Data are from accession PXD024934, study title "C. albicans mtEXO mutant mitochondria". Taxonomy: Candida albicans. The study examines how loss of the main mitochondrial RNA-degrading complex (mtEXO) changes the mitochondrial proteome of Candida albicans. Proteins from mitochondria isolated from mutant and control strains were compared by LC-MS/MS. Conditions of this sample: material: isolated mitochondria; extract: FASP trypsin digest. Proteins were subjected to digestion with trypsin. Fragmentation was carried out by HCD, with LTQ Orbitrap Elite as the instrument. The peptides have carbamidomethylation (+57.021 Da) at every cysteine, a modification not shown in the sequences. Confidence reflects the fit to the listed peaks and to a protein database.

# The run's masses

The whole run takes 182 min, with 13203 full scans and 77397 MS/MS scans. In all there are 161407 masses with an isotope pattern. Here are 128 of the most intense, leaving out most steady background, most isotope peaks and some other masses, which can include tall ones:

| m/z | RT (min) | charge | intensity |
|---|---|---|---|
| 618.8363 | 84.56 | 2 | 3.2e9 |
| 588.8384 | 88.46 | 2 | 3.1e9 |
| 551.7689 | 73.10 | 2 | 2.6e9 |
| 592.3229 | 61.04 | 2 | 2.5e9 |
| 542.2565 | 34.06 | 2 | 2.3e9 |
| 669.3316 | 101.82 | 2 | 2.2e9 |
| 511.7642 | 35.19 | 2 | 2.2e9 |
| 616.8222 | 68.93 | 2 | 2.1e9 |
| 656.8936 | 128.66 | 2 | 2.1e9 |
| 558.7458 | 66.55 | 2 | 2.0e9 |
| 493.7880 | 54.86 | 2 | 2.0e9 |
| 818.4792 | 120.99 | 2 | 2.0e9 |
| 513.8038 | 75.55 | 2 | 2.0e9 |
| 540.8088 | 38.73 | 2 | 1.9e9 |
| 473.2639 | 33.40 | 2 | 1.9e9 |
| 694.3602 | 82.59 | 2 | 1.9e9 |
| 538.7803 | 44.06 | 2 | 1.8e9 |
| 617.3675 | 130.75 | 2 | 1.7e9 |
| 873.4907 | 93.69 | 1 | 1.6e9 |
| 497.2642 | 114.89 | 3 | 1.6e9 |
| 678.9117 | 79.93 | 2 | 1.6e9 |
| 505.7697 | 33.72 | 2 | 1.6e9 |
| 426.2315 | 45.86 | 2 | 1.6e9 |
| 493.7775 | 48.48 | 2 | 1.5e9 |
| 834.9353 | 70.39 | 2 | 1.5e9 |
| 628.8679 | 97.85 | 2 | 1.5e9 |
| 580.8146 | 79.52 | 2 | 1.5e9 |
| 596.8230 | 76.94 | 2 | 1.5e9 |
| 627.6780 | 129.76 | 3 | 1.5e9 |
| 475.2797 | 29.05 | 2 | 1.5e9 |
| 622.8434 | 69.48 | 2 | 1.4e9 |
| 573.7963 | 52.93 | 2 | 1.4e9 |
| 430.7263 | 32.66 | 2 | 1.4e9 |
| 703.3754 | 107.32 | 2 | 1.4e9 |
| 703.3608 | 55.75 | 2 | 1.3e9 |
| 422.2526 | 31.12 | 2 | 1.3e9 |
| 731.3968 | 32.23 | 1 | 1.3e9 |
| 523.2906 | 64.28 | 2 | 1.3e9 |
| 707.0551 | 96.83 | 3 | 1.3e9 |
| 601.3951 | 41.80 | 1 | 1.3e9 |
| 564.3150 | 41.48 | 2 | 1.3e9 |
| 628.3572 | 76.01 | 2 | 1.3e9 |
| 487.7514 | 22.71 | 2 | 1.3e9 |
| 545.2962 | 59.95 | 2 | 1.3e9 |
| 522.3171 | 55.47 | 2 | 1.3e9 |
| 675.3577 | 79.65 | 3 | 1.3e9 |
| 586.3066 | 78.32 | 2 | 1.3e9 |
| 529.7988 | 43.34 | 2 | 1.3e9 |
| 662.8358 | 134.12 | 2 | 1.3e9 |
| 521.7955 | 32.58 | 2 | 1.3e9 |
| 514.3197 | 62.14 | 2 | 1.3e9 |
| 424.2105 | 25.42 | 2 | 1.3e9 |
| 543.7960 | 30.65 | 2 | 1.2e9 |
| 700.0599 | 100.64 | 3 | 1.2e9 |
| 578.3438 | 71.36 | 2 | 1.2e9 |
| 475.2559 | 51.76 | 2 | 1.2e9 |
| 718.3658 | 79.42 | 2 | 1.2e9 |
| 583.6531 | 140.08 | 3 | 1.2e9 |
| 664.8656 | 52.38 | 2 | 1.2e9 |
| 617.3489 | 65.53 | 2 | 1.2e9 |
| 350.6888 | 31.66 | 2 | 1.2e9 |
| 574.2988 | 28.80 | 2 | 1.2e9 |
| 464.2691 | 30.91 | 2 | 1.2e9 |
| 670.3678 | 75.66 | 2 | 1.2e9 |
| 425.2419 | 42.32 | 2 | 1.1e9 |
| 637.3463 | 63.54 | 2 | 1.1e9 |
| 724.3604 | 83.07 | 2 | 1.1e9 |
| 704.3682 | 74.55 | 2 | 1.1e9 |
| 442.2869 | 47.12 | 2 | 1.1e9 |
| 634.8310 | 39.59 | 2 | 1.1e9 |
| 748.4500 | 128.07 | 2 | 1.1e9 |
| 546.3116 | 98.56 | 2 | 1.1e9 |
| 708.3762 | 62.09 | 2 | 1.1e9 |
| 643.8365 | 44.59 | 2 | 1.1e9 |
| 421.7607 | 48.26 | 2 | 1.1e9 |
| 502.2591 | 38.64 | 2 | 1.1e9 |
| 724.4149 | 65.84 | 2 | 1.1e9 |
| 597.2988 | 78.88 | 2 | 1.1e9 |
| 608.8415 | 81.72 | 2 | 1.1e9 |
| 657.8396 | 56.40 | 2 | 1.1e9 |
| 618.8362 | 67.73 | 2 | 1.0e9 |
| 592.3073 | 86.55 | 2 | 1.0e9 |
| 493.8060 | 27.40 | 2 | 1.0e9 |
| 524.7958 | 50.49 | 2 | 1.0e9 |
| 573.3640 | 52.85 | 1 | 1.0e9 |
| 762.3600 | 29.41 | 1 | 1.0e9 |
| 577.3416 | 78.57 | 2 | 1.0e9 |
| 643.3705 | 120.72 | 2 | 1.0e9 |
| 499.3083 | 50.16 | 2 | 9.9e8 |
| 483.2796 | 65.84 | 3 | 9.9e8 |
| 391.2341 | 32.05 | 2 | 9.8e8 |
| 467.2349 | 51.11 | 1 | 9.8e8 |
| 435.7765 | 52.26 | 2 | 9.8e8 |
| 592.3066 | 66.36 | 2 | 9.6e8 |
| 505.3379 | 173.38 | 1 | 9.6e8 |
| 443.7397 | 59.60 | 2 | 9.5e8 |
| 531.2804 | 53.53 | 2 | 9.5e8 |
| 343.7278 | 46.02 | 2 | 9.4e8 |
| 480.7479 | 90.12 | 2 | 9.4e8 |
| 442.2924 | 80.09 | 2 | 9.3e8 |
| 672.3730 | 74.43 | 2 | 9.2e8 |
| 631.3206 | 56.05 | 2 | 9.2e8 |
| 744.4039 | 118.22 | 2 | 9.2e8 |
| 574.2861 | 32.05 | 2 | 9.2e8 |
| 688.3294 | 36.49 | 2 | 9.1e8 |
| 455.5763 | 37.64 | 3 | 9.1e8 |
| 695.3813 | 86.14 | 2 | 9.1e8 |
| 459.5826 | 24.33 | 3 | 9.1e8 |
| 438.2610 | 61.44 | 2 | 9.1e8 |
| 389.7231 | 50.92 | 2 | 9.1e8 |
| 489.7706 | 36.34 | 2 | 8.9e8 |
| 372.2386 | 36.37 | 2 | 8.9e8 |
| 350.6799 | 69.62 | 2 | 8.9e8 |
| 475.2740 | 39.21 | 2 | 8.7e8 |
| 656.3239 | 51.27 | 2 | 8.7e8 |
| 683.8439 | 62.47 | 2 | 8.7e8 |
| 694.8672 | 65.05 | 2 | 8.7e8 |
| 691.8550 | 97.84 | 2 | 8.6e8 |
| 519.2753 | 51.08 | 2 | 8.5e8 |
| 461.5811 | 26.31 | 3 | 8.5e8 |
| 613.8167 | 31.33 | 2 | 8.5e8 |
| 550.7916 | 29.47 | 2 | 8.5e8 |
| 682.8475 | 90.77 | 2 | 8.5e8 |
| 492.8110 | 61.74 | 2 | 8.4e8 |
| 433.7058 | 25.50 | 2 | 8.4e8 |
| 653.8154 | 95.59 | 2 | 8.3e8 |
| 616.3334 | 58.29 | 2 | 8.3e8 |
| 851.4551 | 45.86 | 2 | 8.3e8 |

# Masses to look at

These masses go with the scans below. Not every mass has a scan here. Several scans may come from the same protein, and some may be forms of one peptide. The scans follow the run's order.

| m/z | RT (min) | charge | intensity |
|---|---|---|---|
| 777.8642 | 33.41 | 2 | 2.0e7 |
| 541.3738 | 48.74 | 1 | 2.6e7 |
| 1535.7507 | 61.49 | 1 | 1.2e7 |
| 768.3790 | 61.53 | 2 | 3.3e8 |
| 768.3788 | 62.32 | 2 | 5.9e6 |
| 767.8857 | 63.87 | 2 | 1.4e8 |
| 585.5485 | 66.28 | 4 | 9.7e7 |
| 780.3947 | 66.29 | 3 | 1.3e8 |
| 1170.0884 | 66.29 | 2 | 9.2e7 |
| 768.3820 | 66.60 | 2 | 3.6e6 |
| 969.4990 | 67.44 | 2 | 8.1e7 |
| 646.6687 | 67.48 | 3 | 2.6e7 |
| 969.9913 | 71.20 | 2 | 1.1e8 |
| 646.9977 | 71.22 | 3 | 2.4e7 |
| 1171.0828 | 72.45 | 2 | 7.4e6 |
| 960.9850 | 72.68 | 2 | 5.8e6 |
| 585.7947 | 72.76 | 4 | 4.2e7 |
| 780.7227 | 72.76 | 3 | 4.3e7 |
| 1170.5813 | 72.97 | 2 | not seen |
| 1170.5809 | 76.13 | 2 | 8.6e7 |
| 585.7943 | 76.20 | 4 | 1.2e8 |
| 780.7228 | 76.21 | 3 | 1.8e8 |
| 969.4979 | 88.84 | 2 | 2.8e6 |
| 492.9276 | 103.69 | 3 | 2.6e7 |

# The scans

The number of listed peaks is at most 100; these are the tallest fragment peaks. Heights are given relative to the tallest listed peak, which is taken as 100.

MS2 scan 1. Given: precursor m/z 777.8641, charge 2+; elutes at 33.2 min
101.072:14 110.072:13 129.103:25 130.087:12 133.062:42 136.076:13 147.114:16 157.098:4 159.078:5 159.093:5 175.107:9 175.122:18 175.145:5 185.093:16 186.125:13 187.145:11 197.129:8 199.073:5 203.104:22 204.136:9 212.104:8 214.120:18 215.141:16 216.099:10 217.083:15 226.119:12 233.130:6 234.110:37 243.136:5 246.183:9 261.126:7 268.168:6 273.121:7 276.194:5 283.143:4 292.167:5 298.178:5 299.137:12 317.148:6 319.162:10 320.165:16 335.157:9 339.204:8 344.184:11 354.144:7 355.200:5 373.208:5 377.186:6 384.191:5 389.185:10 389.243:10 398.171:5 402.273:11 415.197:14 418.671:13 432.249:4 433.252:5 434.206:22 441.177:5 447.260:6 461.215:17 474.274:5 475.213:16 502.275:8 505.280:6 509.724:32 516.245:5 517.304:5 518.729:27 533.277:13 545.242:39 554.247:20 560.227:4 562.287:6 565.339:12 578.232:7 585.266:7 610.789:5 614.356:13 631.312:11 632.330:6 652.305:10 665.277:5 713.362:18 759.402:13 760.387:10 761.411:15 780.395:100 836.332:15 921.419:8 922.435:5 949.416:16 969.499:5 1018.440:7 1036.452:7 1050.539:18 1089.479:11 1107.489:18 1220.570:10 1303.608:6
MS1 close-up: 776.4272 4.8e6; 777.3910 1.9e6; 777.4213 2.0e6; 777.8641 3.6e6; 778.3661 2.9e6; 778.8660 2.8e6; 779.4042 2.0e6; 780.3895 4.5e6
Leading candidate: SEHSHSNGISALTTN (prob. 99%)
Peak labels: 110.072 = imm H | 133.062 = y1+ | 199.073 = b2-H2O+ | 216.099 = y2-H2O+ | 217.083 = b2+ | 234.110 = y2+ | 317.148 = y3-H2O+ | 335.157 = y3+ | 354.144 = b3+ | 373.208 = internal-SALT | 418.671 = b8++ | 441.177 = b4+ | 475.213 = b9++ | 509.724 = b10-H2O++ | 518.729 = b10++ | 545.242 = b11-H2O++ | 554.247 = b11++ | 560.227 = b5-H2O+ | 578.232 = b5+ | 610.789 = b12++ | 652.305 = b13-H2O++ | 759.402 = y8-NH3+ | 836.332 = b8+ | 921.419 = a9+ | 949.416 = b9+ | 1018.440 = b10-H2O+ | 1036.452 = b10+ | 1089.479 = b11-H2O+ | 1107.489 = b11+ | 1220.570 = b12+ | 1303.608 = b13-H2O+

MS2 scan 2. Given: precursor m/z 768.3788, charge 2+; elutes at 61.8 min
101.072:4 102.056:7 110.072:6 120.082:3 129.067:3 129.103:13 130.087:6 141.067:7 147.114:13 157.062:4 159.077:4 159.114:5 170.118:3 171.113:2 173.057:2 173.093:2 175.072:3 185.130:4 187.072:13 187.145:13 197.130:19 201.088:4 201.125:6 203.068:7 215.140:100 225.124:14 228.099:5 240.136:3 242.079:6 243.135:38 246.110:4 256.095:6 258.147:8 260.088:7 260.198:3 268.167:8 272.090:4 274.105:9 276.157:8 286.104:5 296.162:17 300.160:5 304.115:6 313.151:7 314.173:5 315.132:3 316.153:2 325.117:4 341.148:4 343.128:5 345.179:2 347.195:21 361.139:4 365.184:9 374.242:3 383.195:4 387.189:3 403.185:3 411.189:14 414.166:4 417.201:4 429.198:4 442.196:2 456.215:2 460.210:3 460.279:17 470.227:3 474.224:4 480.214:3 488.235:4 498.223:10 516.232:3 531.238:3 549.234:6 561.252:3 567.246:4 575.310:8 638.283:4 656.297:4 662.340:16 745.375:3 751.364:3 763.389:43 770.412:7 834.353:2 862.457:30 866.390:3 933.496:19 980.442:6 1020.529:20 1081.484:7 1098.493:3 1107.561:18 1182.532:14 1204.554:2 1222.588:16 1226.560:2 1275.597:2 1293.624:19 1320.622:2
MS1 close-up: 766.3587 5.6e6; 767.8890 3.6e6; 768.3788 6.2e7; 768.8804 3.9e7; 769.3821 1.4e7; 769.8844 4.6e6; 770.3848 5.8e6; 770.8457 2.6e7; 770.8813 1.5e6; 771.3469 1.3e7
Leading candidate: ELAN(+0.98)SSAVTSDIAEK (prob. 99%)
Peak labels: 102.056 = a1+ | 129.103 = y1-H2O+ | 130.087 = y1-NH3+ | 141.067 = internal-SA-H2O | 147.114 = y1+ | 157.062 = internal-SS-H2O | 159.077 = internal-SA | 171.113 = internal-AV | 173.093 = internal-AE-CO | 175.072 = internal-SS | 185.130 = internal-LA | 187.072 = internal-AN(+0.98) | 201.088 = internal-AE | 201.125 = internal-VT | 203.068 = internal-N(+0.98)S | 215.140 = a2+ | 225.124 = b2-H2O+ | 228.099 = internal-SSA-H2O | 243.135 = b2+ | 246.110 = internal-SSA | 256.095 = internal-AN(+0.98)S-H2O | 258.147 = y2-H2O+ | 274.105 = internal-AN(+0.98)S | 276.157 = y2+ | 286.104 = internal-TSD-H2O | 296.162 = b3-H2O+ | 300.160 = internal-LAN(+0.98) | 304.115 = internal-TSD | 314.173 = b3+ | 316.153 = internal-SDI | 345.179 = internal-SSAV | 347.195 = y3+ | 361.139 = internal-AN(+0.98)SS | 387.189 = internal-LAN(+0.98)S | 403.185 = internal-VTSD | 411.189 = b4-H2O+ | 417.201 = internal-TSDI | 429.198 = b4+ | 460.279 = y4+ | 488.235 = a5+ | 498.223 = b5-H2O+ | 516.232 = b5+ | 575.310 = y5+ | 656.297 = b7-H2O+ | 662.340 = y6+ | 745.375 = y7-H2O+ | 763.389 = y7+ | 862.457 = y8+ | 933.496 = y9+ | 1020.529 = y10+ | 1107.561 = y11+ | 1222.588 = y12+ | 1293.624 = y13+

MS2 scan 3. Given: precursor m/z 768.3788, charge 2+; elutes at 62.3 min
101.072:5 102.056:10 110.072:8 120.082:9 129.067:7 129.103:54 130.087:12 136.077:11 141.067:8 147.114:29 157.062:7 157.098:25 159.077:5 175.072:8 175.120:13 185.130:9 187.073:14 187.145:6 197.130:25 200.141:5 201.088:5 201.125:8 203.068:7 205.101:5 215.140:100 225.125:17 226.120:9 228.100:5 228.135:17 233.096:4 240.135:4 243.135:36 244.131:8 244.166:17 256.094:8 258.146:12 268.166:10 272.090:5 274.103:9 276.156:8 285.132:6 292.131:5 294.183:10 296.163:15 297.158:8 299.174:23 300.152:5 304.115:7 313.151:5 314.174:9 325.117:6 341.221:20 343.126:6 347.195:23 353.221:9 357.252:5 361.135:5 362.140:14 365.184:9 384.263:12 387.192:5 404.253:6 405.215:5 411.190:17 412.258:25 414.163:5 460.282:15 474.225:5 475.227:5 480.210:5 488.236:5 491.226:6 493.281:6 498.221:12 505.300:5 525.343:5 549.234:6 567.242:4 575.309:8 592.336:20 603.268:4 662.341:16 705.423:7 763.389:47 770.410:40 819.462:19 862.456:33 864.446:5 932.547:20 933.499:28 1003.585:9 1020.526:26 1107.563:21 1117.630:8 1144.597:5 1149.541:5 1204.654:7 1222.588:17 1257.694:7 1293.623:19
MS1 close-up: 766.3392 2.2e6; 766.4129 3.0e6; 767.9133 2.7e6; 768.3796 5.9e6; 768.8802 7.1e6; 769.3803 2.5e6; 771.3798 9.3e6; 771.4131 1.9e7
The same precursor as scan 2. The peaks in common include that scan's y6+, y7+, y8+, y9+, y10+, y11+, y12+ and y13+.
Leading candidate: ELAN(+0.98)SSAVTSDIAEK (prob. 99%)
Peak labels: 102.056 = a1+ | 129.103 = y1-H2O+ | 130.087 = y1-NH3+ | 141.067 = internal-SA-H2O | 147.114 = y1+ | 157.062 = internal-SS-H2O | 159.077 = internal-SA | 175.072 = internal-SS | 185.130 = internal-LA | 187.073 = internal-AN(+0.98) | 201.088 = internal-AE | 201.125 = internal-VT | 203.068 = internal-N(+0.98)S | 215.140 = a2+ | 225.125 = b2-H2O+ | 243.135 = b2+ | 256.094 = internal-AN(+0.98)S-H2O | 258.146 = y2-H2O+ | 274.103 = internal-AN(+0.98)S | 276.156 = y2+ | 296.163 = b3-H2O+ | 304.115 = internal-TSD | 314.174 = b3+ | 347.195 = y3+ | 361.135 = internal-AN(+0.98)SS | 387.192 = internal-LAN(+0.98)S | 411.190 = b4-H2O+ | 460.282 = y4+ | 498.221 = b5-H2O+ | 575.309 = y5+ | 603.268 = b6+ | 662.341 = y6+ | 763.389 = y7+ | 862.456 = y8+ | 933.499 = y9+ | 1020.526 = y10+ | 1107.563 = y11+ | 1222.588 = y12+ | 1293.623 = y13+

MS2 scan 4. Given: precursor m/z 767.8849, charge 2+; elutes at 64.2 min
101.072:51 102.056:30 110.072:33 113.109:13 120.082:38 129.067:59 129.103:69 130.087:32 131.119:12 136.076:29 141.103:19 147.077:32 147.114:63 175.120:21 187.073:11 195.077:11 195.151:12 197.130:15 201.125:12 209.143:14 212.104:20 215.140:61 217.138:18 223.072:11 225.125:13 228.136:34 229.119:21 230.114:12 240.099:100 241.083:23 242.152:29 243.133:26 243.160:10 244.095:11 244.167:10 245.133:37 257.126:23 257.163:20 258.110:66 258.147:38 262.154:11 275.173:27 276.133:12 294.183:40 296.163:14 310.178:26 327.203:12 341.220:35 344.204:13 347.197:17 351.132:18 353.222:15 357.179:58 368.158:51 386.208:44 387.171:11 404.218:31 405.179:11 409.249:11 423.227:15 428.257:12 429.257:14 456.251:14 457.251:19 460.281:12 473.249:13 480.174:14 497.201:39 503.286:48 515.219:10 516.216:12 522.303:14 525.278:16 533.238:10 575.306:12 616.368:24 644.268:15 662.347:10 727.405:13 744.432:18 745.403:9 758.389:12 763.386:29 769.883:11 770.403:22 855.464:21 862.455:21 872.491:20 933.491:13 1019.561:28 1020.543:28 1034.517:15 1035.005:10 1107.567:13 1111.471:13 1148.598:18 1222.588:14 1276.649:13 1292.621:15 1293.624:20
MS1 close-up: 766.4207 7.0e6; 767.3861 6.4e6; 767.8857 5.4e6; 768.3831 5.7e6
Relative to scan 2, this peptide measures about 0.99 Da lighter. The peaks in common include that scan's y3+, y4+, y5+, y6+, y7+, y8+, y9+ and y11+. Shifted by that mass: that scan's y13+ to 1292.621.
Leading candidate: ELANSSAVTSDIAEK (prob. 99%)
Peak labels: 102.056 = a1+ | 129.103 = y1-H2O+ | 130.087 = y1-NH3+ | 147.114 = y1+ | 215.140 = a2+ | 225.125 = b2-H2O+ | 243.133 = b2+ | 258.147 = y2-H2O+ | 296.163 = b3-H2O+ | 347.197 = y3+ | 460.281 = y4+ | 575.306 = y5+ | 662.347 = y6+ | 763.386 = y7+ | 862.455 = y8+ | 933.491 = y9+ | 1107.567 = y11+ | 1292.621 = y13+ | 1293.624 = y13+ 13C
Probably mixed in: EQQEFQQIVEQK, 2+, precursor 767.38. Ions: 258.110 = b2+ | 275.173 = y2+ | 404.218 = y3+ | 503.286 = y4+ | 616.368 = y5+ | 744.432 = y6+ | 872.491 = y7+ | 1019.561 = y8+ | 1148.598 = y9+

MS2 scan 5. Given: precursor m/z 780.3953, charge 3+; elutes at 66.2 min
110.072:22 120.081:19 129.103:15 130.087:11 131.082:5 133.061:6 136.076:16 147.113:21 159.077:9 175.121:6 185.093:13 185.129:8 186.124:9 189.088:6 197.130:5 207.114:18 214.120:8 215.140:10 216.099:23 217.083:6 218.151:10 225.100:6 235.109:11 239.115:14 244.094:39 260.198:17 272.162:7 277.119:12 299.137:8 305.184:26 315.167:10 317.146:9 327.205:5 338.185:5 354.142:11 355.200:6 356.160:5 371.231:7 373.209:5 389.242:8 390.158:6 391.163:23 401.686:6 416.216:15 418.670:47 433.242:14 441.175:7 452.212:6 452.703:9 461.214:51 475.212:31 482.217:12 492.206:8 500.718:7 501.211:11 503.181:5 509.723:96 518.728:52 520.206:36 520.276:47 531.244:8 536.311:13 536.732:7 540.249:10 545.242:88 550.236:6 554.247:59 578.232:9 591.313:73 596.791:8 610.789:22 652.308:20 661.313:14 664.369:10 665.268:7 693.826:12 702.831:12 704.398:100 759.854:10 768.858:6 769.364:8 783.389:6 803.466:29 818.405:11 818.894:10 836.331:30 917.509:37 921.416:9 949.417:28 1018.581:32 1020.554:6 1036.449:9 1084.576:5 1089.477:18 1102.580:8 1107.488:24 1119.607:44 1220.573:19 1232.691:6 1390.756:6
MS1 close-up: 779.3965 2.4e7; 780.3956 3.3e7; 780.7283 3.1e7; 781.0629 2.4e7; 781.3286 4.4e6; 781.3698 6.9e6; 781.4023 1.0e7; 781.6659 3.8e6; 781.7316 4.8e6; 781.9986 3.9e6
Relative to scan 1, the neutral mass is about 784.45 Da heavier. Shared peaks include that scan's b9+, b9++, b10+, b10++, b11+, b11++, b12+ and b12++. Moved by the same mass: that scan's y1+ to 917.509 (y9+ here), y3+ to 1119.607 (y11+ here).
Leading candidate: SEHSHSNGISALTTNVLASQSAK (prob. 99%)
Peak labels: 110.072 = imm H | 129.103 = y1-H2O+ | 130.087 = y1-NH3+ | 131.082 = internal-SA-CO | 147.113 = y1+ | 159.077 = internal-SA | 185.129 = internal-AL | 186.124 = internal-NV-CO | 189.088 = a2+ | 197.130 = internal-LT-H2O | 214.120 = internal-NV | 215.140 = internal-LT | 216.099 = internal-TN | 217.083 = b2+ | 218.151 = y2+ | 225.100 = internal-HS | 272.162 = internal-ISA | 299.137 = internal-TTN-H2O | 305.184 = y3+ | 315.167 = internal-TNV | 317.146 = internal-TTN | 327.205 = internal-NVL | 354.142 = b3+ | 371.231 = internal-VLAS | 373.209 = internal-SALT | 390.158 = b7++ | 416.216 = y4-NH3+ | 418.670 = b8++ | 433.242 = y4+ | 441.175 = b4+ | 475.212 = b9++ | 509.723 = b10-H2O++ | 518.728 = b10++ | 520.276 = y5+ | 545.242 = b11-H2O++ | 550.236 = a5+ | 554.247 = b11++ | 578.232 = b5+ | 591.313 = y6+ | 610.789 = b12++ | 652.308 = b13-H2O++ | 661.313 = b13++ | 665.268 = b6+ | 702.831 = b14-H2O++ | 704.398 = y7+ | 759.854 = b15-H2O++ | 768.858 = b15++ | 769.364 = b15++ 13C | 803.466 = y8+ | 836.331 = b8+ | 917.509 = y9+ | 921.416 = a9+ | 949.417 = b9+ | 1036.449 = b10+ | 1089.477 = b11-H2O+ | 1102.580 = y11-NH3+ | 1107.488 = b11+ | 1119.607 = y11+ | 1220.573 = b12+ | 1232.691 = y12+ | 1390.756 = y14+

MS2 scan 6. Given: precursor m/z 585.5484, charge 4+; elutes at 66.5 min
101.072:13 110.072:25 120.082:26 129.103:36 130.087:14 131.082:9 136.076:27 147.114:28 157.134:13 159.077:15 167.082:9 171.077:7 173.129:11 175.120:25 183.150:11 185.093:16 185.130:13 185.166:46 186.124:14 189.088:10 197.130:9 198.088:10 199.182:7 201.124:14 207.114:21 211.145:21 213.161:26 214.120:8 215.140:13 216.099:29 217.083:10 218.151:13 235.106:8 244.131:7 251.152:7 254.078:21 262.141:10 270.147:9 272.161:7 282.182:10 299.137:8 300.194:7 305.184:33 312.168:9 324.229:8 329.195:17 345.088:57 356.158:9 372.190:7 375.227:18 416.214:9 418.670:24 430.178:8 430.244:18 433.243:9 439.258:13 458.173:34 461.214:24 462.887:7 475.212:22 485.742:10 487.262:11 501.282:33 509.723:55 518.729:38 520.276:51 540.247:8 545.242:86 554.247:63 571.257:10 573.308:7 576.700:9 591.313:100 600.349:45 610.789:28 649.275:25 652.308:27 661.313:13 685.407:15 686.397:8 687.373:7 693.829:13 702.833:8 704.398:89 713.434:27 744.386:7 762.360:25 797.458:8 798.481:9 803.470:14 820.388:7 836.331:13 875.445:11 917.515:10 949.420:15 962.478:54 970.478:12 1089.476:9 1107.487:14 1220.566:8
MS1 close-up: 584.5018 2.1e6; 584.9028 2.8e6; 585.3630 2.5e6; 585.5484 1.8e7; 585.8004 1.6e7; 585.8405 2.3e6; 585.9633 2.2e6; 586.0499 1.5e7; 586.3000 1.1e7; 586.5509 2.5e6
The same neutral mass as scan 5, at another charge and at about the same time. Recurring here: that scan's y2+, y3+, y4+, y5+, y6+, y7+, y8+ and y9+.
Leading candidate: SEHSHSNGISALTTNVLASQSAK (prob. 99%)
Peak labels: 101.072 = imm Q | 110.072 = imm H | 129.103 = y1-H2O+ | 130.087 = y1-NH3+ | 131.082 = internal-SA-CO | 147.114 = y1+ | 157.134 = internal-AL-CO | 159.077 = internal-SA | 185.130 = internal-AL | 185.166 = internal-VL-CO | 186.124 = internal-NV-CO | 189.088 = a2+ | 197.130 = internal-LT-H2O | 198.088 = internal-TN-H2O | 201.124 = y2-NH3+ | 213.161 = internal-VL | 214.120 = internal-NV | 215.140 = internal-LT | 216.099 = internal-TN | 217.083 = b2+ | 218.151 = y2+ | 272.161 = internal-ISA | 305.184 = y3+ | 372.190 = internal-SNGI | 416.214 = y4-NH3+ | 418.670 = b8++ | 433.243 = y4+ | 475.212 = b9++ | 509.723 = b10-H2O++ | 518.729 = b10++ | 520.276 = y5+ | 545.242 = b11-H2O++ | 554.247 = b11++ | 573.308 = y6-H2O+ | 591.313 = y6+ | 610.789 = b12++ | 652.308 = b13-H2O++ | 661.313 = b13++ | 687.373 = y7-NH3+ | 702.833 = b14-H2O++ | 704.398 = y7+ | 803.470 = y8+ | 836.331 = b8+ | 917.515 = y9+ | 949.420 = b9+ | 1089.476 = b11-H2O+ | 1107.487 = b11+ | 1220.566 = b12+

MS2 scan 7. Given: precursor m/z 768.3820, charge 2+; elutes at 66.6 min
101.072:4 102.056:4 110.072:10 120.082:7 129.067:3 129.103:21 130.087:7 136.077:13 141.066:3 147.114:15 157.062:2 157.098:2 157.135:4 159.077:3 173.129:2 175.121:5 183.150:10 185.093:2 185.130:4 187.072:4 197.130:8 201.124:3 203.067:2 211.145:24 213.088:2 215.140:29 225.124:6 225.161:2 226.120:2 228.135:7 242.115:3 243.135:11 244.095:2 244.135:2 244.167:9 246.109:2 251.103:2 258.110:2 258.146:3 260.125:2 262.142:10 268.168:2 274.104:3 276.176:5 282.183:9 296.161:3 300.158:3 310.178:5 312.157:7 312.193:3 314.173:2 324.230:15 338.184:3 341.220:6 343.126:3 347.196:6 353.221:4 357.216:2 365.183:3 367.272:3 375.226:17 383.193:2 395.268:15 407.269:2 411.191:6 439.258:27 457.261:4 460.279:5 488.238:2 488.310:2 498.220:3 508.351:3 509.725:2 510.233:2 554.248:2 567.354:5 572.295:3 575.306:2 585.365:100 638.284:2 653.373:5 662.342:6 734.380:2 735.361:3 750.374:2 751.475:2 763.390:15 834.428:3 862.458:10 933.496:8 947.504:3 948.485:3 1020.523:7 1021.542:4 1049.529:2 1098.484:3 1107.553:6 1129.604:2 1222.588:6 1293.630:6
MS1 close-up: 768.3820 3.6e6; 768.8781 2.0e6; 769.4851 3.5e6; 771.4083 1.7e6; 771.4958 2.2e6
The same precursor as scan 2, but 5 min later. Recurring here: that scan's y6+, y7+, y8+, y9+, y10+, y11+, y12+ and y13+.
Leading candidate: ELAN(+0.98)SSAVTSDIAEK (prob. 90%)
Peak labels: 102.056 = a1+ | 129.103 = y1-H2O+ | 130.087 = y1-NH3+ | 147.114 = y1+ | 215.140 = a2+ | 225.124 = b2-H2O+ | 243.135 = b2+ | 246.109 = internal-SSA | 258.146 = y2-H2O+ | 274.104 = internal-AN(+0.98)S | 296.161 = b3-H2O+ | 300.158 = internal-LAN(+0.98) | 314.173 = b3+ | 347.196 = y3+ | 411.191 = b4-H2O+ | 460.279 = y4+ | 498.220 = b5-H2O+ | 575.306 = y5+ | 662.342 = y6+ | 763.390 = y7+ | 862.458 = y8+ | 933.496 = y9+ | 1020.523 = y10+ | 1107.553 = y11+ | 1222.588 = y12+ | 1293.630 = y13+

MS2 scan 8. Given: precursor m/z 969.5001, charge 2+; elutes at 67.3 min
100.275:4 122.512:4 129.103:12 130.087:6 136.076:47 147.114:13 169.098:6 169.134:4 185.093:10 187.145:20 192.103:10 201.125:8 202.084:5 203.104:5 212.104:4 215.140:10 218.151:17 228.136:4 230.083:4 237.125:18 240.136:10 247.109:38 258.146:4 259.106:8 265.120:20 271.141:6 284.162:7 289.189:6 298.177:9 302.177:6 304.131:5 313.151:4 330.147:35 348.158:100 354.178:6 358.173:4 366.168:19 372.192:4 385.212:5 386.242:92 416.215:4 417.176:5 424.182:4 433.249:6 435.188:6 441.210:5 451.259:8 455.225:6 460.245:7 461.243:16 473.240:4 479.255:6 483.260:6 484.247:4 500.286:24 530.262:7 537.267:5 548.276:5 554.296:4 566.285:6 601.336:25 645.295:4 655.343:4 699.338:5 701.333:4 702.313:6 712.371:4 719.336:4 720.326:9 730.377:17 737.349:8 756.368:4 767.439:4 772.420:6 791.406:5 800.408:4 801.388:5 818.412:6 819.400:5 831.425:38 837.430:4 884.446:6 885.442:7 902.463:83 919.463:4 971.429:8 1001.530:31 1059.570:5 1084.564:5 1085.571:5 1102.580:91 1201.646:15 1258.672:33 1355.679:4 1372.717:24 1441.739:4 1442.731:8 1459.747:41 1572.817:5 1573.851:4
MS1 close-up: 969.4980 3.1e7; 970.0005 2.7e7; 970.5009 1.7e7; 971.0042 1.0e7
Leading candidate: YTTLSNGVTVATETNPAAK (prob. 99%)
Peak labels: 129.103 = y1-H2O+ | 130.087 = y1-NH3+ | 136.076 = imm Y | 147.114 = y1+ | 169.098 = internal-PA | 185.093 = internal-TT-H2O | 187.145 = internal-TL-CO | 201.125 = y2-NH3+ | 202.084 = internal-SN | 203.104 = internal-TT | 212.104 = internal-NP | 215.140 = internal-TL | 218.151 = y2+ | 237.125 = a2+ | 240.136 = internal-PAA | 247.109 = b2-H2O+ | 258.146 = internal-GVT | 259.106 = internal-SNG | 265.120 = b2+ | 271.141 = internal-NGV | 289.189 = y3+ | 313.151 = internal-TNP | 348.158 = b3-H2O+ | 354.178 = internal-NPAA | 358.173 = internal-SNGV | 366.168 = b3+ | 372.192 = internal-LSNG | 386.242 = y4+ | 416.215 = internal-TLSN | 451.259 = a4+ | 461.243 = b4-H2O+ | 479.255 = b4+ | 483.260 = y5-NH3+ | 500.286 = y5+ | 548.276 = b5-H2O+ | 566.285 = b5+ | 601.336 = y6+ | 712.371 = y7-H2O+ | 719.336 = b7-H2O+ | 720.326 = b7-NH3+ | 730.377 = y7+ | 737.349 = b7+ | 818.412 = b8-H2O+ | 819.400 = b8-NH3+ | 831.425 = y8+ | 884.446 = y9-H2O+ | 885.442 = y9-NH3+ | 902.463 = y9+ | 919.463 = b9-H2O+ | 1001.530 = y10+ | 1084.564 = y11-H2O+ | 1085.571 = y11-H2O+ 13C | 1102.580 = y11+ | 1201.646 = y12+ | 1258.672 = y13+ | 1355.679 = y14-NH3+ | 1372.717 = y14+ | 1441.739 = y15-H2O+ | 1442.731 = y15-NH3+ | 1459.747 = y15+

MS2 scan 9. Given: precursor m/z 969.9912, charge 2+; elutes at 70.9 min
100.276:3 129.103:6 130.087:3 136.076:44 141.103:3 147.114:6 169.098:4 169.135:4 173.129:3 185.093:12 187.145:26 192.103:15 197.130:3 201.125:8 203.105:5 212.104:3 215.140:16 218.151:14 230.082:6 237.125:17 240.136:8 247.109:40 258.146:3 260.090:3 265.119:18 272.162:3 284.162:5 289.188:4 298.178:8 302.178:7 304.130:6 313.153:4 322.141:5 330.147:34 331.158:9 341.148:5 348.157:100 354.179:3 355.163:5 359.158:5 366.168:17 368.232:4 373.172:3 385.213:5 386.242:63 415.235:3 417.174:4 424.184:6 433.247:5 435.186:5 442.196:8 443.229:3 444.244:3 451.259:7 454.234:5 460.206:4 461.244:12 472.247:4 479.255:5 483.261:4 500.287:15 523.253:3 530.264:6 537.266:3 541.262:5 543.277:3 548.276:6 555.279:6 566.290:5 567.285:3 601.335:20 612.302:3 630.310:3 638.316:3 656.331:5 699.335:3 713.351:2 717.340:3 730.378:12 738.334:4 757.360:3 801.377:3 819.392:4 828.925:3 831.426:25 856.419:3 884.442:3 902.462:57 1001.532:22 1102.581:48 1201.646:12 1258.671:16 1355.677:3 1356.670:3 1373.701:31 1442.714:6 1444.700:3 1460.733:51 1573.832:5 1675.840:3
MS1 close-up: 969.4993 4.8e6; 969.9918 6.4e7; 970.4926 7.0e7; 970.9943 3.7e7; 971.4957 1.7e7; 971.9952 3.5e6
Compared with scan 8, this peptide measures about 0.98 Da heavier. The peaks in common include that scan's y6+, y7+, y8+, y9+, y10+, y11+, y12+ and y13+. Moved by the same mass: that scan's b7+ to 738.334, y14+ to 1373.701, y15+ to 1460.733.
Leading candidate: YTTLSN(+0.98)GVTVATETNPAAK (prob. 99%)
Peak labels: 129.103 = y1-H2O+ | 130.087 = y1-NH3+ | 136.076 = imm Y | 141.103 = internal-PA-CO | 147.114 = y1+ | 169.098 = internal-PA | 185.093 = internal-TT-H2O | 187.145 = internal-TL-CO | 197.130 = internal-TL-H2O | 201.125 = y2-NH3+ | 203.105 = internal-TT | 212.104 = internal-NP | 215.140 = internal-TL | 218.151 = y2+ | 237.125 = a2+ | 240.136 = internal-PAA | 247.109 = b2-H2O+ | 258.146 = internal-GVT | 260.090 = internal-SN(+0.98)G | 265.119 = b2+ | 272.162 = y3-NH3+ | 289.188 = y3+ | 313.153 = internal-TNP | 348.157 = b3-H2O+ | 354.179 = internal-NPAA | 359.158 = internal-SN(+0.98)GV | 366.168 = b3+ | 368.232 = y4-H2O+ | 373.172 = internal-LSN(+0.98)G | 386.242 = y4+ | 442.196 = internal-ETNP | 451.259 = a4+ | 461.244 = b4-H2O+ | 479.255 = b4+ | 483.261 = y5-NH3+ | 500.287 = y5+ | 543.277 = y11-NH3++ | 548.276 = b5-H2O+ | 566.290 = b5+ | 601.335 = y6+ | 713.351 = y7-NH3+ | 730.378 = y7+ | 738.334 = b7+ | 819.392 = b8-H2O+ | 828.925 = y17-H2O++ | 831.426 = y8+ | 902.462 = y9+ | 1001.532 = y10+ | 1102.581 = y11+ | 1201.646 = y12+ | 1258.671 = y13+ | 1356.670 = y14-NH3+ | 1373.701 = y14+ | 1442.714 = y15-H2O+ | 1460.733 = y15+

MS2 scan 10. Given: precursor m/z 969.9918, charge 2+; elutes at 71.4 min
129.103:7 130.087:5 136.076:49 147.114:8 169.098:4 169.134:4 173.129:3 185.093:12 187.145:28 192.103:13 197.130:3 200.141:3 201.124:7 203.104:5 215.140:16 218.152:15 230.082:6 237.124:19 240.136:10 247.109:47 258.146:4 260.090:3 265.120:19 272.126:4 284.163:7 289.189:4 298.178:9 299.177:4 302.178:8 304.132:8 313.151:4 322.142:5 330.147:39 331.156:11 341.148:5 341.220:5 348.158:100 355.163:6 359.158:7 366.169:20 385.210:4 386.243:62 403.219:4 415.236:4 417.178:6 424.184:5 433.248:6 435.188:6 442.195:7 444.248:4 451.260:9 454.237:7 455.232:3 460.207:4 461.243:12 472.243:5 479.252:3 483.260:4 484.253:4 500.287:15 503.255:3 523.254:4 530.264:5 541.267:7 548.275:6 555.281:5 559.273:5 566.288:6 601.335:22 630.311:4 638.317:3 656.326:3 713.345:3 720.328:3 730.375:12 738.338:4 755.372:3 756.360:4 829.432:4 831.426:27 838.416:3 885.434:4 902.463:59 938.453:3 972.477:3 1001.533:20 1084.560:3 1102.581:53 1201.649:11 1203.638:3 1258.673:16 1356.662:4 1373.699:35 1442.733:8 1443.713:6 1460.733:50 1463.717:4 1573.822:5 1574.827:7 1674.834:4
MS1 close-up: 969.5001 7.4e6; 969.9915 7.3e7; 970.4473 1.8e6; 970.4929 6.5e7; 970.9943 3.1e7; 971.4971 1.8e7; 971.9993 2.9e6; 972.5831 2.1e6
The same precursor as scan 9. Recurring here: scan 9's y8+, y9+, y10+, y11+, y12+, y13+, y14+ and y15+.
Leading candidate: YTTLSN(+0.98)GVTVATETNPAAK (prob. 99%)
Peak labels: 129.103 = y1-H2O+ | 130.087 = y1-NH3+ | 136.076 = imm Y | 147.114 = y1+ | 169.098 = internal-PA | 185.093 = internal-TT-H2O | 187.145 = internal-TL-CO | 197.130 = internal-TL-H2O | 200.141 = y2-H2O+ | 201.124 = y2-NH3+ | 203.104 = internal-TT | 215.140 = internal-TL | 218.152 = y2+ | 237.124 = a2+ | 240.136 = internal-PAA | 247.109 = b2-H2O+ | 258.146 = internal-GVT | 260.090 = internal-SN(+0.98)G | 265.120 = b2+ | 272.126 = internal-N(+0.98)GV | 289.189 = y3+ | 313.151 = internal-TNP | 348.158 = b3-H2O+ | 359.158 = internal-SN(+0.98)GV | 366.169 = b3+ | 386.243 = y4+ | 403.219 = internal-TTLS | 442.195 = internal-ETNP | 451.260 = a4+ | 461.243 = b4-H2O+ | 479.252 = b4+ | 483.260 = y5-NH3+ | 500.287 = y5+ | 548.275 = b5-H2O+ | 566.288 = b5+ | 601.335 = y6+ | 713.345 = y7-NH3+ | 720.328 = b7-H2O+ | 730.375 = y7+ | 738.338 = b7+ | 829.432 = y17-NH3++ | 831.426 = y8+ | 885.434 = y9-NH3+ | 902.463 = y9+ | 938.453 = b9+ | 1001.533 = y10+ | 1102.581 = y11+ | 1201.649 = y12+ | 1258.673 = y13+ | 1356.662 = y14-NH3+ | 1373.699 = y14+ | 1442.733 = y15-H2O+ | 1443.713 = y15-NH3+ | 1460.733 = y15+ | 1573.822 = y16+ | 1574.827 = y16+ 13C

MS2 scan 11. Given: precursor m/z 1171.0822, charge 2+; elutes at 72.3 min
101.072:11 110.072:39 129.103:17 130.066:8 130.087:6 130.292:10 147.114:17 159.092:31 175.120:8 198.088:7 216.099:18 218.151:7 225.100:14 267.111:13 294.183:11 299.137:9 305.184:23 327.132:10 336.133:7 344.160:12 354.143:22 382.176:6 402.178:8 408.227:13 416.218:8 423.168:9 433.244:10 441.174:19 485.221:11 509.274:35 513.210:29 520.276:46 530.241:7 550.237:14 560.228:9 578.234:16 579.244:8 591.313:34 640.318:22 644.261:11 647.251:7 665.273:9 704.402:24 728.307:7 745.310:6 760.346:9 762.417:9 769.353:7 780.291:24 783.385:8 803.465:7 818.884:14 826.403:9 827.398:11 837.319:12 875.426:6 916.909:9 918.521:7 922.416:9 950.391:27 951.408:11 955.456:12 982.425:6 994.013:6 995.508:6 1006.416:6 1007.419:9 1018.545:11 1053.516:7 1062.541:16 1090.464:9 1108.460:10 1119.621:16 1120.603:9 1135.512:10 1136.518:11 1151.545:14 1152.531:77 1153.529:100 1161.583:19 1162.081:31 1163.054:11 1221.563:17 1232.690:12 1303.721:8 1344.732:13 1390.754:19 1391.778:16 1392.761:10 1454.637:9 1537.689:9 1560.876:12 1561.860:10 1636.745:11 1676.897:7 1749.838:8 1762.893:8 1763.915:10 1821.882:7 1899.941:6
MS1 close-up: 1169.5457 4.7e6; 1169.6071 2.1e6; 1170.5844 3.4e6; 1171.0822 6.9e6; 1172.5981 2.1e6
Leading candidate: SEHSHSN(+0.98)GISALTTNVLASQSAK via the M+1 peak (prob. 90%)
Peak labels: 101.072 = imm Q | 110.072 = imm H | 129.103 = y1-H2O+ | 130.087 = y1-NH3+ | 147.114 = y1+ | 198.088 = internal-TN-H2O | 216.099 = internal-TN | 218.151 = y2+ | 225.100 = internal-HS | 267.111 = internal-EH | 305.184 = y3+ | 336.133 = b3-H2O+ | 354.143 = b3+ | 416.218 = y4-NH3+ | 423.168 = b4-H2O+ | 433.244 = y4+ | 441.174 = b4+ | 520.276 = y5+ | 550.237 = a5+ | 560.228 = b5-H2O+ | 578.234 = b5+ | 591.313 = y6+ | 647.251 = b6-H2O+ | 665.273 = b6+ | 704.402 = y7+ | 760.346 = b15-H2O++ | 769.353 = b15++ | 780.291 = b7+ | 803.465 = y8+ | 818.884 = b16++ | 837.319 = b8+ | 875.426 = b17++ | 950.391 = b9+ | 994.013 = y20++ | 1018.545 = y10+ | 1053.516 = y21-H2O++ | 1062.541 = y21++ | 1090.464 = b11-H2O+ | 1108.460 = b11+ | 1119.621 = y11+ | 1161.583 = precursor-H2O++ | 1162.081 = precursor-NH3++ | 1221.563 = b12+ | 1232.690 = y12+ | 1303.721 = y13+ | 1390.754 = y14+ | 1537.689 = b15+ | 1560.876 = y16+ | 1636.745 = b16+ | 1749.838 = b17+ | 1762.893 = y18+

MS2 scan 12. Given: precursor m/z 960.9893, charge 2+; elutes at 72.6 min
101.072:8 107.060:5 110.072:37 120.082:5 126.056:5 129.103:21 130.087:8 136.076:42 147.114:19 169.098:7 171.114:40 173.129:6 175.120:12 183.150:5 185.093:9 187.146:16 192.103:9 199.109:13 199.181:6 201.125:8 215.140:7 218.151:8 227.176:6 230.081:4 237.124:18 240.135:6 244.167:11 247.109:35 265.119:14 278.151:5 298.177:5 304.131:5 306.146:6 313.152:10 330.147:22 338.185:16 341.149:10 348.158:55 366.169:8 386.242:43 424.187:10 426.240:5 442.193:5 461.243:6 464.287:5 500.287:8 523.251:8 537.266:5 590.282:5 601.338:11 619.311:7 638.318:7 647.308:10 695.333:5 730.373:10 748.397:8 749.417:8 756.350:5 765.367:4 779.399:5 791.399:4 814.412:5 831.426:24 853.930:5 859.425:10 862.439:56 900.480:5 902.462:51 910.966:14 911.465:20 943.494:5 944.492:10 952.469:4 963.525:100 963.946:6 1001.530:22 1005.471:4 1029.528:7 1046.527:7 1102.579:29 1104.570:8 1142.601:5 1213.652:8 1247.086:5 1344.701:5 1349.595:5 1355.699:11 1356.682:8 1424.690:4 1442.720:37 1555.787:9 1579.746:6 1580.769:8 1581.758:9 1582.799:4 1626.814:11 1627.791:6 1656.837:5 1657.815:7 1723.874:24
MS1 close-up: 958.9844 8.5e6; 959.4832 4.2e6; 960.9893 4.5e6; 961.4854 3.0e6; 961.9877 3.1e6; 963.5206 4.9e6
Compared with scan 8, this peptide measures about 17.02 Da lighter. Shared peaks include that scan's y4+, y5+, y6+, y7+, y8+, y9+, y10+ and y11+. Shifted by that mass: scan 8's y14+ to 1355.699, y15+ to 1442.720.
Leading candidate: YTTLSN(-17.03)GVTVATETNPAAK (prob. 70%)
Peak labels: 129.103 = y1-H2O+ | 130.087 = y1-NH3+ | 136.076 = imm Y | 147.114 = y1+ | 201.125 = y2-NH3+ | 218.151 = y2+ | 237.124 = a2+ | 240.135 = internal-PAA | 247.109 = b2-H2O+ | 265.119 = b2+ | 313.152 = internal-TNP | 341.149 = internal-SN(-17.03)GV | 348.158 = b3-H2O+ | 366.169 = b3+ | 386.242 = y4+ | 442.193 = internal-ETNP | 461.243 = b4-H2O+ | 500.287 = y5+ | 601.338 = y6+ | 730.373 = y7+ | 831.426 = y8+ | 902.462 = y9+ | 952.469 = precursor-NH3++ | 1001.530 = y10+ | 1102.579 = y11+ | 1355.699 = y14+ | 1424.690 = y15-H2O+ | 1442.720 = y15+ | 1555.787 = y16+ | 1656.837 = y17+

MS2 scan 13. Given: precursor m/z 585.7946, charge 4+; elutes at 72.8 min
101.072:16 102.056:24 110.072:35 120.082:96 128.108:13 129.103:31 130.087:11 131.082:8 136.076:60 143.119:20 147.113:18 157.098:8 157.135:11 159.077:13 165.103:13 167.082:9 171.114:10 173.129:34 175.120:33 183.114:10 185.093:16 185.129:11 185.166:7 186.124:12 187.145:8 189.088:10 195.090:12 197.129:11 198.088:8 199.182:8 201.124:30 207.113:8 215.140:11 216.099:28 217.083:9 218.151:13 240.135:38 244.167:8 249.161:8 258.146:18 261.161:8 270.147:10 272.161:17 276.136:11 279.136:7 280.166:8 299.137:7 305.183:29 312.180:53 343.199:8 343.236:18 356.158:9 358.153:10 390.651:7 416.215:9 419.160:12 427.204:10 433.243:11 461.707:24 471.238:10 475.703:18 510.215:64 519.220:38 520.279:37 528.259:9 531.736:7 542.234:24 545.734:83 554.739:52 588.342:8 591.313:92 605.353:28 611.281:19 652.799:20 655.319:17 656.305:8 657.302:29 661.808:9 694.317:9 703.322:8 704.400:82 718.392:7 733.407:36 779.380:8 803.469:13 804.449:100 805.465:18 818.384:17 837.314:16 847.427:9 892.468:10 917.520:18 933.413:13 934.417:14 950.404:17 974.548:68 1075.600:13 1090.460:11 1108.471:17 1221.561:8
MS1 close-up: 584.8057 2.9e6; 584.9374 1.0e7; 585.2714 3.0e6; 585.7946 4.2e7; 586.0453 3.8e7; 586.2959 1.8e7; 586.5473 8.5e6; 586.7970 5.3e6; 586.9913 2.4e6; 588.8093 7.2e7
Relative to scan 6, this peptide measures about 0.98 Da heavier. The peaks in common include scan 6's y1+, y2+, y3+, y4+, y5+, y6+, y7+ and y8+. Shifted by that mass, divided by the ion's charge: that scan's b8+ to 837.314, b8++ to 419.160, b9+ to 950.404, b9++ to 475.703, b10++ to 519.220.
Leading candidate: SEHSHSN(+0.98)GISALTTNVLASQSAK (prob. 90%)
Peak labels: 101.072 = imm Q | 102.056 = imm E | 110.072 = imm H | 129.103 = y1-H2O+ | 130.087 = y1-NH3+ | 147.113 = y1+ | 189.088 = a2+ | 201.124 = y2-NH3+ | 217.083 = b2+ | 218.151 = y2+ | 240.135 = internal-GIS-H2O | 258.146 = internal-GIS | 272.161 = internal-ISA | 305.183 = y3+ | 390.651 = b7++ | 416.215 = y4-NH3+ | 419.160 = b8++ | 433.243 = y4+ | 475.703 = b9++ | 510.215 = b10-H2O++ | 519.220 = b10++ | 520.279 = y5+ | 545.734 = b11-H2O++ | 554.739 = b11++ | 591.313 = y6+ | 611.281 = b12++ | 652.799 = b13-H2O++ | 661.808 = b13++ | 703.322 = b14-H2O++ | 704.400 = y7+ | 803.469 = y8+ | 837.314 = b8+ | 950.404 = b9+ | 1090.460 = b11-H2O+ | 1108.471 = b11+ | 1221.561 = b12+

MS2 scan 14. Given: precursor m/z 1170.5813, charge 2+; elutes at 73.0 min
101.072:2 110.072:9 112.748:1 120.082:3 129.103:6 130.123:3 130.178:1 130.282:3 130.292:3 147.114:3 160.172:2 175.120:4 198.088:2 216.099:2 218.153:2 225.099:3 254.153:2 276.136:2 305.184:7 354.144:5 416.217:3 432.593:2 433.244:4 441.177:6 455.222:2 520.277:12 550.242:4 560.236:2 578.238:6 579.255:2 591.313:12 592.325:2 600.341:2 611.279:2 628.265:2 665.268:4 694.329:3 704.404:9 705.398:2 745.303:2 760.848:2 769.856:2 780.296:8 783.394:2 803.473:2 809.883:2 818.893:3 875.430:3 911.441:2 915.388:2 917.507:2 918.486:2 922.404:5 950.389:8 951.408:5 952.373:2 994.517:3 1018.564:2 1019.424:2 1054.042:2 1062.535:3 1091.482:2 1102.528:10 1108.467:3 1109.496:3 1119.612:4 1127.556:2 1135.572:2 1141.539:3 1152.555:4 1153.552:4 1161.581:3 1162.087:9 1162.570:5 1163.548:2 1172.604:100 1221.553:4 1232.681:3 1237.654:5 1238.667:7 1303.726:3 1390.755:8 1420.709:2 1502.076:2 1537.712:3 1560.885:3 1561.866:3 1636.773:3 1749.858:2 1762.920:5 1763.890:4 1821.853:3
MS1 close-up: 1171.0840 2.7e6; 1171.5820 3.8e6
Same neutral mass as scan 13, in a different charge state and at about the same time. Recurring here: scan 13's y1+, y2+, y3+, y4+, y5+, y6+, y7+ and y8+.
Leading candidate: SEHSHSN(+0.98)GISALTTNVLASQSAK (prob. 99%)
Peak labels: 101.072 = imm Q | 110.072 = imm H | 129.103 = y1-H2O+ | 147.114 = y1+ | 218.153 = y2+ | 305.184 = y3+ | 354.144 = b3+ | 416.217 = y4-NH3+ | 433.244 = y4+ | 441.177 = b4+ | 520.277 = y5+ | 550.242 = a5+ | 560.236 = b5-H2O+ | 578.238 = b5+ | 591.313 = y6+ | 611.279 = b12++ | 665.268 = b6+ | 704.404 = y7+ | 760.848 = b15-NH3++ | 780.296 = b7+ | 803.473 = y8+ | 809.883 = b16-H2O++ | 818.893 = b16++ | 875.430 = b17++ | 917.507 = y9+ | 922.404 = a9+ | 950.389 = b9+ | 1018.564 = y10+ | 1019.424 = b10-H2O+ | 1054.042 = y21-NH3++ | 1062.535 = y21++ | 1108.467 = b11+ | 1119.612 = y11+ | 1161.581 = precursor-H2O++ | 1162.087 = precursor-NH3++ | 1221.553 = b12+ | 1232.681 = y12+ | 1303.726 = y13+ | 1390.755 = y14+ | 1537.712 = b15+ | 1560.885 = y16+ | 1636.773 = b16+ | 1749.858 = b17+ | 1762.920 = y18+

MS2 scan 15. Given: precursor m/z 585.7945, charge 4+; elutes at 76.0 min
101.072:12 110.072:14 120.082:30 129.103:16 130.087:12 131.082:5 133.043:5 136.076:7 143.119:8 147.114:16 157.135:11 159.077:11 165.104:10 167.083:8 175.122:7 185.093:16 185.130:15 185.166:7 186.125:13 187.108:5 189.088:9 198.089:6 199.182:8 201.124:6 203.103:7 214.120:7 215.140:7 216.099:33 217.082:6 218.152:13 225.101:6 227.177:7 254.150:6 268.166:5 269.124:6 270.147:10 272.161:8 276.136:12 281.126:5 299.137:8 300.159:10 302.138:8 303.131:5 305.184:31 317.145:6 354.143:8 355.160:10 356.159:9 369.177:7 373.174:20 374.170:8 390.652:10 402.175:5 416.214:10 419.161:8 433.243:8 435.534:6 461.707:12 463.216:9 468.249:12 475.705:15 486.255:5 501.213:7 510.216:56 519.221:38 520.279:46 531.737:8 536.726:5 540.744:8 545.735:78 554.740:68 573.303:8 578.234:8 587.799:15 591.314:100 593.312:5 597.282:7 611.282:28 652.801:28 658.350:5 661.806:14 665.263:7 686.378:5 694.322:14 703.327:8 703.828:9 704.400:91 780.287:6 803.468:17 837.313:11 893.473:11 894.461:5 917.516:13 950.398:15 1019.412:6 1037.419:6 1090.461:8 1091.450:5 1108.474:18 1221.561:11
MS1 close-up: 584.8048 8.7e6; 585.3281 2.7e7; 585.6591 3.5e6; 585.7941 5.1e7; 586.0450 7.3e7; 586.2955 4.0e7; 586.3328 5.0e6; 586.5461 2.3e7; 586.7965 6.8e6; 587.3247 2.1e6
Same precursor as scan 13, but 3 min later. The peaks in common include scan 13's y1+, y2+, y3+, y4+, y5+, y6+, y7+ and y8+.
Leading candidate: SEHSHSN(+0.98)GISALTTNVLASQSAK (prob. 98%)
Peak labels: 101.072 = imm Q | 110.072 = imm H | 129.103 = y1-H2O+ | 130.087 = y1-NH3+ | 131.082 = internal-SA-CO | 147.114 = y1+ | 157.135 = internal-AL-CO | 159.077 = internal-SA | 185.093 = internal-TT-H2O | 185.130 = internal-AL | 186.125 = internal-NV-CO | 189.088 = a2+ | 198.089 = internal-TN-H2O | 201.124 = y2-NH3+ | 203.103 = internal-TT | 214.120 = internal-NV | 215.140 = internal-LT | 216.099 = internal-TN | 217.082 = b2+ | 218.152 = y2+ | 225.101 = internal-HS | 254.150 = internal-ISA-H2O | 272.161 = internal-ISA | 299.137 = internal-TTN-H2O | 303.131 = internal-SQS | 305.184 = y3+ | 317.145 = internal-TTN | 354.143 = b3+ | 373.174 = internal-SN(+0.98)GI | 374.170 = internal-ASQS | 390.652 = b7++ | 416.214 = y4-NH3+ | 419.161 = b8++ | 433.243 = y4+ | 475.705 = b9++ | 510.216 = b10-H2O++ | 519.221 = b10++ | 520.279 = y5+ | 545.735 = b11-H2O++ | 554.740 = b11++ | 573.303 = y6-H2O+ | 578.234 = b5+ | 591.314 = y6+ | 611.282 = b12++ | 652.801 = b13-H2O++ | 661.806 = b13++ | 665.263 = b6+ | 703.327 = b14-H2O++ | 703.828 = b14-H2O++ 13C | 704.400 = y7+ | 803.468 = y8+ | 837.313 = b8+ | 917.516 = y9+ | 950.398 = b9+ | 1090.461 = b11-H2O+ | 1091.450 = b11-NH3+ | 1108.474 = b11+ | 1221.561 = b12+

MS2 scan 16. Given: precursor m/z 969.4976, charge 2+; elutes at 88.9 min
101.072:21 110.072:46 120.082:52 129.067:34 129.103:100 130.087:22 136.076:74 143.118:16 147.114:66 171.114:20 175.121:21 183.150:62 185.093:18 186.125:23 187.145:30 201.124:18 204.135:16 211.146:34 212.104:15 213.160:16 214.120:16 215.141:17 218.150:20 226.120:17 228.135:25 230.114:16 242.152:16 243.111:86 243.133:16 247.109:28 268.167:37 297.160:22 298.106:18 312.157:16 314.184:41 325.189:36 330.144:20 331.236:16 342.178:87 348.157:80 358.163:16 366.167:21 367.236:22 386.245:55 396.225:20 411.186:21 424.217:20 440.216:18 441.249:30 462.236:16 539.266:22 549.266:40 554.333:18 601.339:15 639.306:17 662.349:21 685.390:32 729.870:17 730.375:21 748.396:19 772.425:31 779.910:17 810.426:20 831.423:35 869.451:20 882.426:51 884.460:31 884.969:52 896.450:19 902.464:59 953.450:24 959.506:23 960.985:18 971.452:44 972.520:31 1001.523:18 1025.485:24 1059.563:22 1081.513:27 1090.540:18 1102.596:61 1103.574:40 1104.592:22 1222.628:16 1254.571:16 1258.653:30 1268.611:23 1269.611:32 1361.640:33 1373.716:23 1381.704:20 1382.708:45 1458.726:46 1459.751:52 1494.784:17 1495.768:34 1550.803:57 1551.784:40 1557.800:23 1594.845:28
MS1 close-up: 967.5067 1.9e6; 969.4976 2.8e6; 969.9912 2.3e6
Same precursor as scan 8, but 22 min later. Shared peaks include that scan's y4+, y6+, y7+, y8+, y9+, y10+, y13+ and y15+.
Leading candidate: YTTLSNGVTVATETNPAAK (prob. 99%)
Peak labels: 129.103 = y1-H2O+ | 130.087 = y1-NH3+ | 136.076 = imm Y | 147.114 = y1+ | 201.124 = y2-NH3+ | 218.150 = y2+ | 247.109 = b2-H2O+ | 348.157 = b3-H2O+ | 366.167 = b3+ | 386.245 = y4+ | 601.339 = y6+ | 730.375 = y7+ | 831.423 = y8+ | 884.460 = y9-H2O+ | 902.464 = y9+ | 960.985 = precursor-NH3++ | 1001.523 = y10+ | 1090.540 = b11-NH3+ | 1258.653 = y13+ | 1459.751 = y15+
Probably mixed in: GANVVLLDKESFLSGNSGK, 2+, precursor 968.02. Ions: 129.067 = b2+ | 204.135 = y2+ | 243.111 = b3+ | 342.178 = b4+ | 441.249 = b5+ | 549.266 = y6+ | 554.333 = b6+ | 662.349 = y7+ | 896.450 = y9+ | 1268.611 = y12+ | 1381.704 = y13+ | 1494.784 = y14+

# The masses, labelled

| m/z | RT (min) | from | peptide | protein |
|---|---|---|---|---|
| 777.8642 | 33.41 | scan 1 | SEHSHSNGISALTTN | COR1 |
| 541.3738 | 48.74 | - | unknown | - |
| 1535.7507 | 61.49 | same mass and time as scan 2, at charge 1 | ELAN(+0.98)SSAVTSDIAEK | a variant or close relative of COR1 |
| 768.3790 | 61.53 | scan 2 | ELAN(+0.98)SSAVTSDIAEK | a variant or close relative of COR1 |
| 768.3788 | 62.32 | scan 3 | ELAN(+0.98)SSAVTSDIAEK | a variant or close relative of COR1 |
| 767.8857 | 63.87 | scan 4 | ELANSSAVTSDIAEK | a variant or close relative of COR1 |
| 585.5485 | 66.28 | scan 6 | SEHSHSNGISALTTNVLASQSAK | COR1 |
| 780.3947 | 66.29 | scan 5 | SEHSHSNGISALTTNVLASQSAK | COR1 |
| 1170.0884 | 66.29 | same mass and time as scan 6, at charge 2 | SEHSHSNGISALTTNVLASQSAK | COR1 |
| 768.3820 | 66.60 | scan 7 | ELAN(+0.98)SSAVTSDIAEK | a variant or close relative of COR1 |
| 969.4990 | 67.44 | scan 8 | YTTLSNGVTVATETNPAAK | COR1 |
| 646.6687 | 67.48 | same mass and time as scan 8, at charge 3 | YTTLSNGVTVATETNPAAK | COR1 |
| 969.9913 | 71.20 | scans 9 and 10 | YTTLSN(+0.98)GVTVATETNPAAK | COR1 |
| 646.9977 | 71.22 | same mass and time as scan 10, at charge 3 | YTTLSN(+0.98)GVTVATETNPAAK | COR1 |
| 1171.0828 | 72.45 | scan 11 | SEHSHSN(+0.98)GISALTTNVLASQSAK via the M+1 peak | COR1 |
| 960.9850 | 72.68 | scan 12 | YTTLSN(-17.03)GVTVATETNPAAK (uncertain) | COR1, if the peptide is right |
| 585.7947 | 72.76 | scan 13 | SEHSHSN(+0.98)GISALTTNVLASQSAK | COR1 |
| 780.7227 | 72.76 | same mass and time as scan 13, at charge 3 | SEHSHSN(+0.98)GISALTTNVLASQSAK | COR1 |
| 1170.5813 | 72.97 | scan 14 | SEHSHSN(+0.98)GISALTTNVLASQSAK | COR1 |
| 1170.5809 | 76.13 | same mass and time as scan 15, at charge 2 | SEHSHSN(+0.98)GISALTTNVLASQSAK | COR1 |
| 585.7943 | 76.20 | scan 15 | SEHSHSN(+0.98)GISALTTNVLASQSAK | COR1 |
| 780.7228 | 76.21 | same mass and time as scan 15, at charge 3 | SEHSHSN(+0.98)GISALTTNVLASQSAK | COR1 |
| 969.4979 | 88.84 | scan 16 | YTTLSNGVTVATETNPAAK | COR1 |
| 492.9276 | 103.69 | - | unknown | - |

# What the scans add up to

- Scans 1, 2, 3, 4, 5, 6, 7, 8, 9, 10, 11, 13, 14, 15 and 16: 4 peptides of Cytochrome b-c1 complex reductase subunit, mitochondrial (COR1, A0A1D8PP59) or of its close relatives. Scan 12 may belong here too.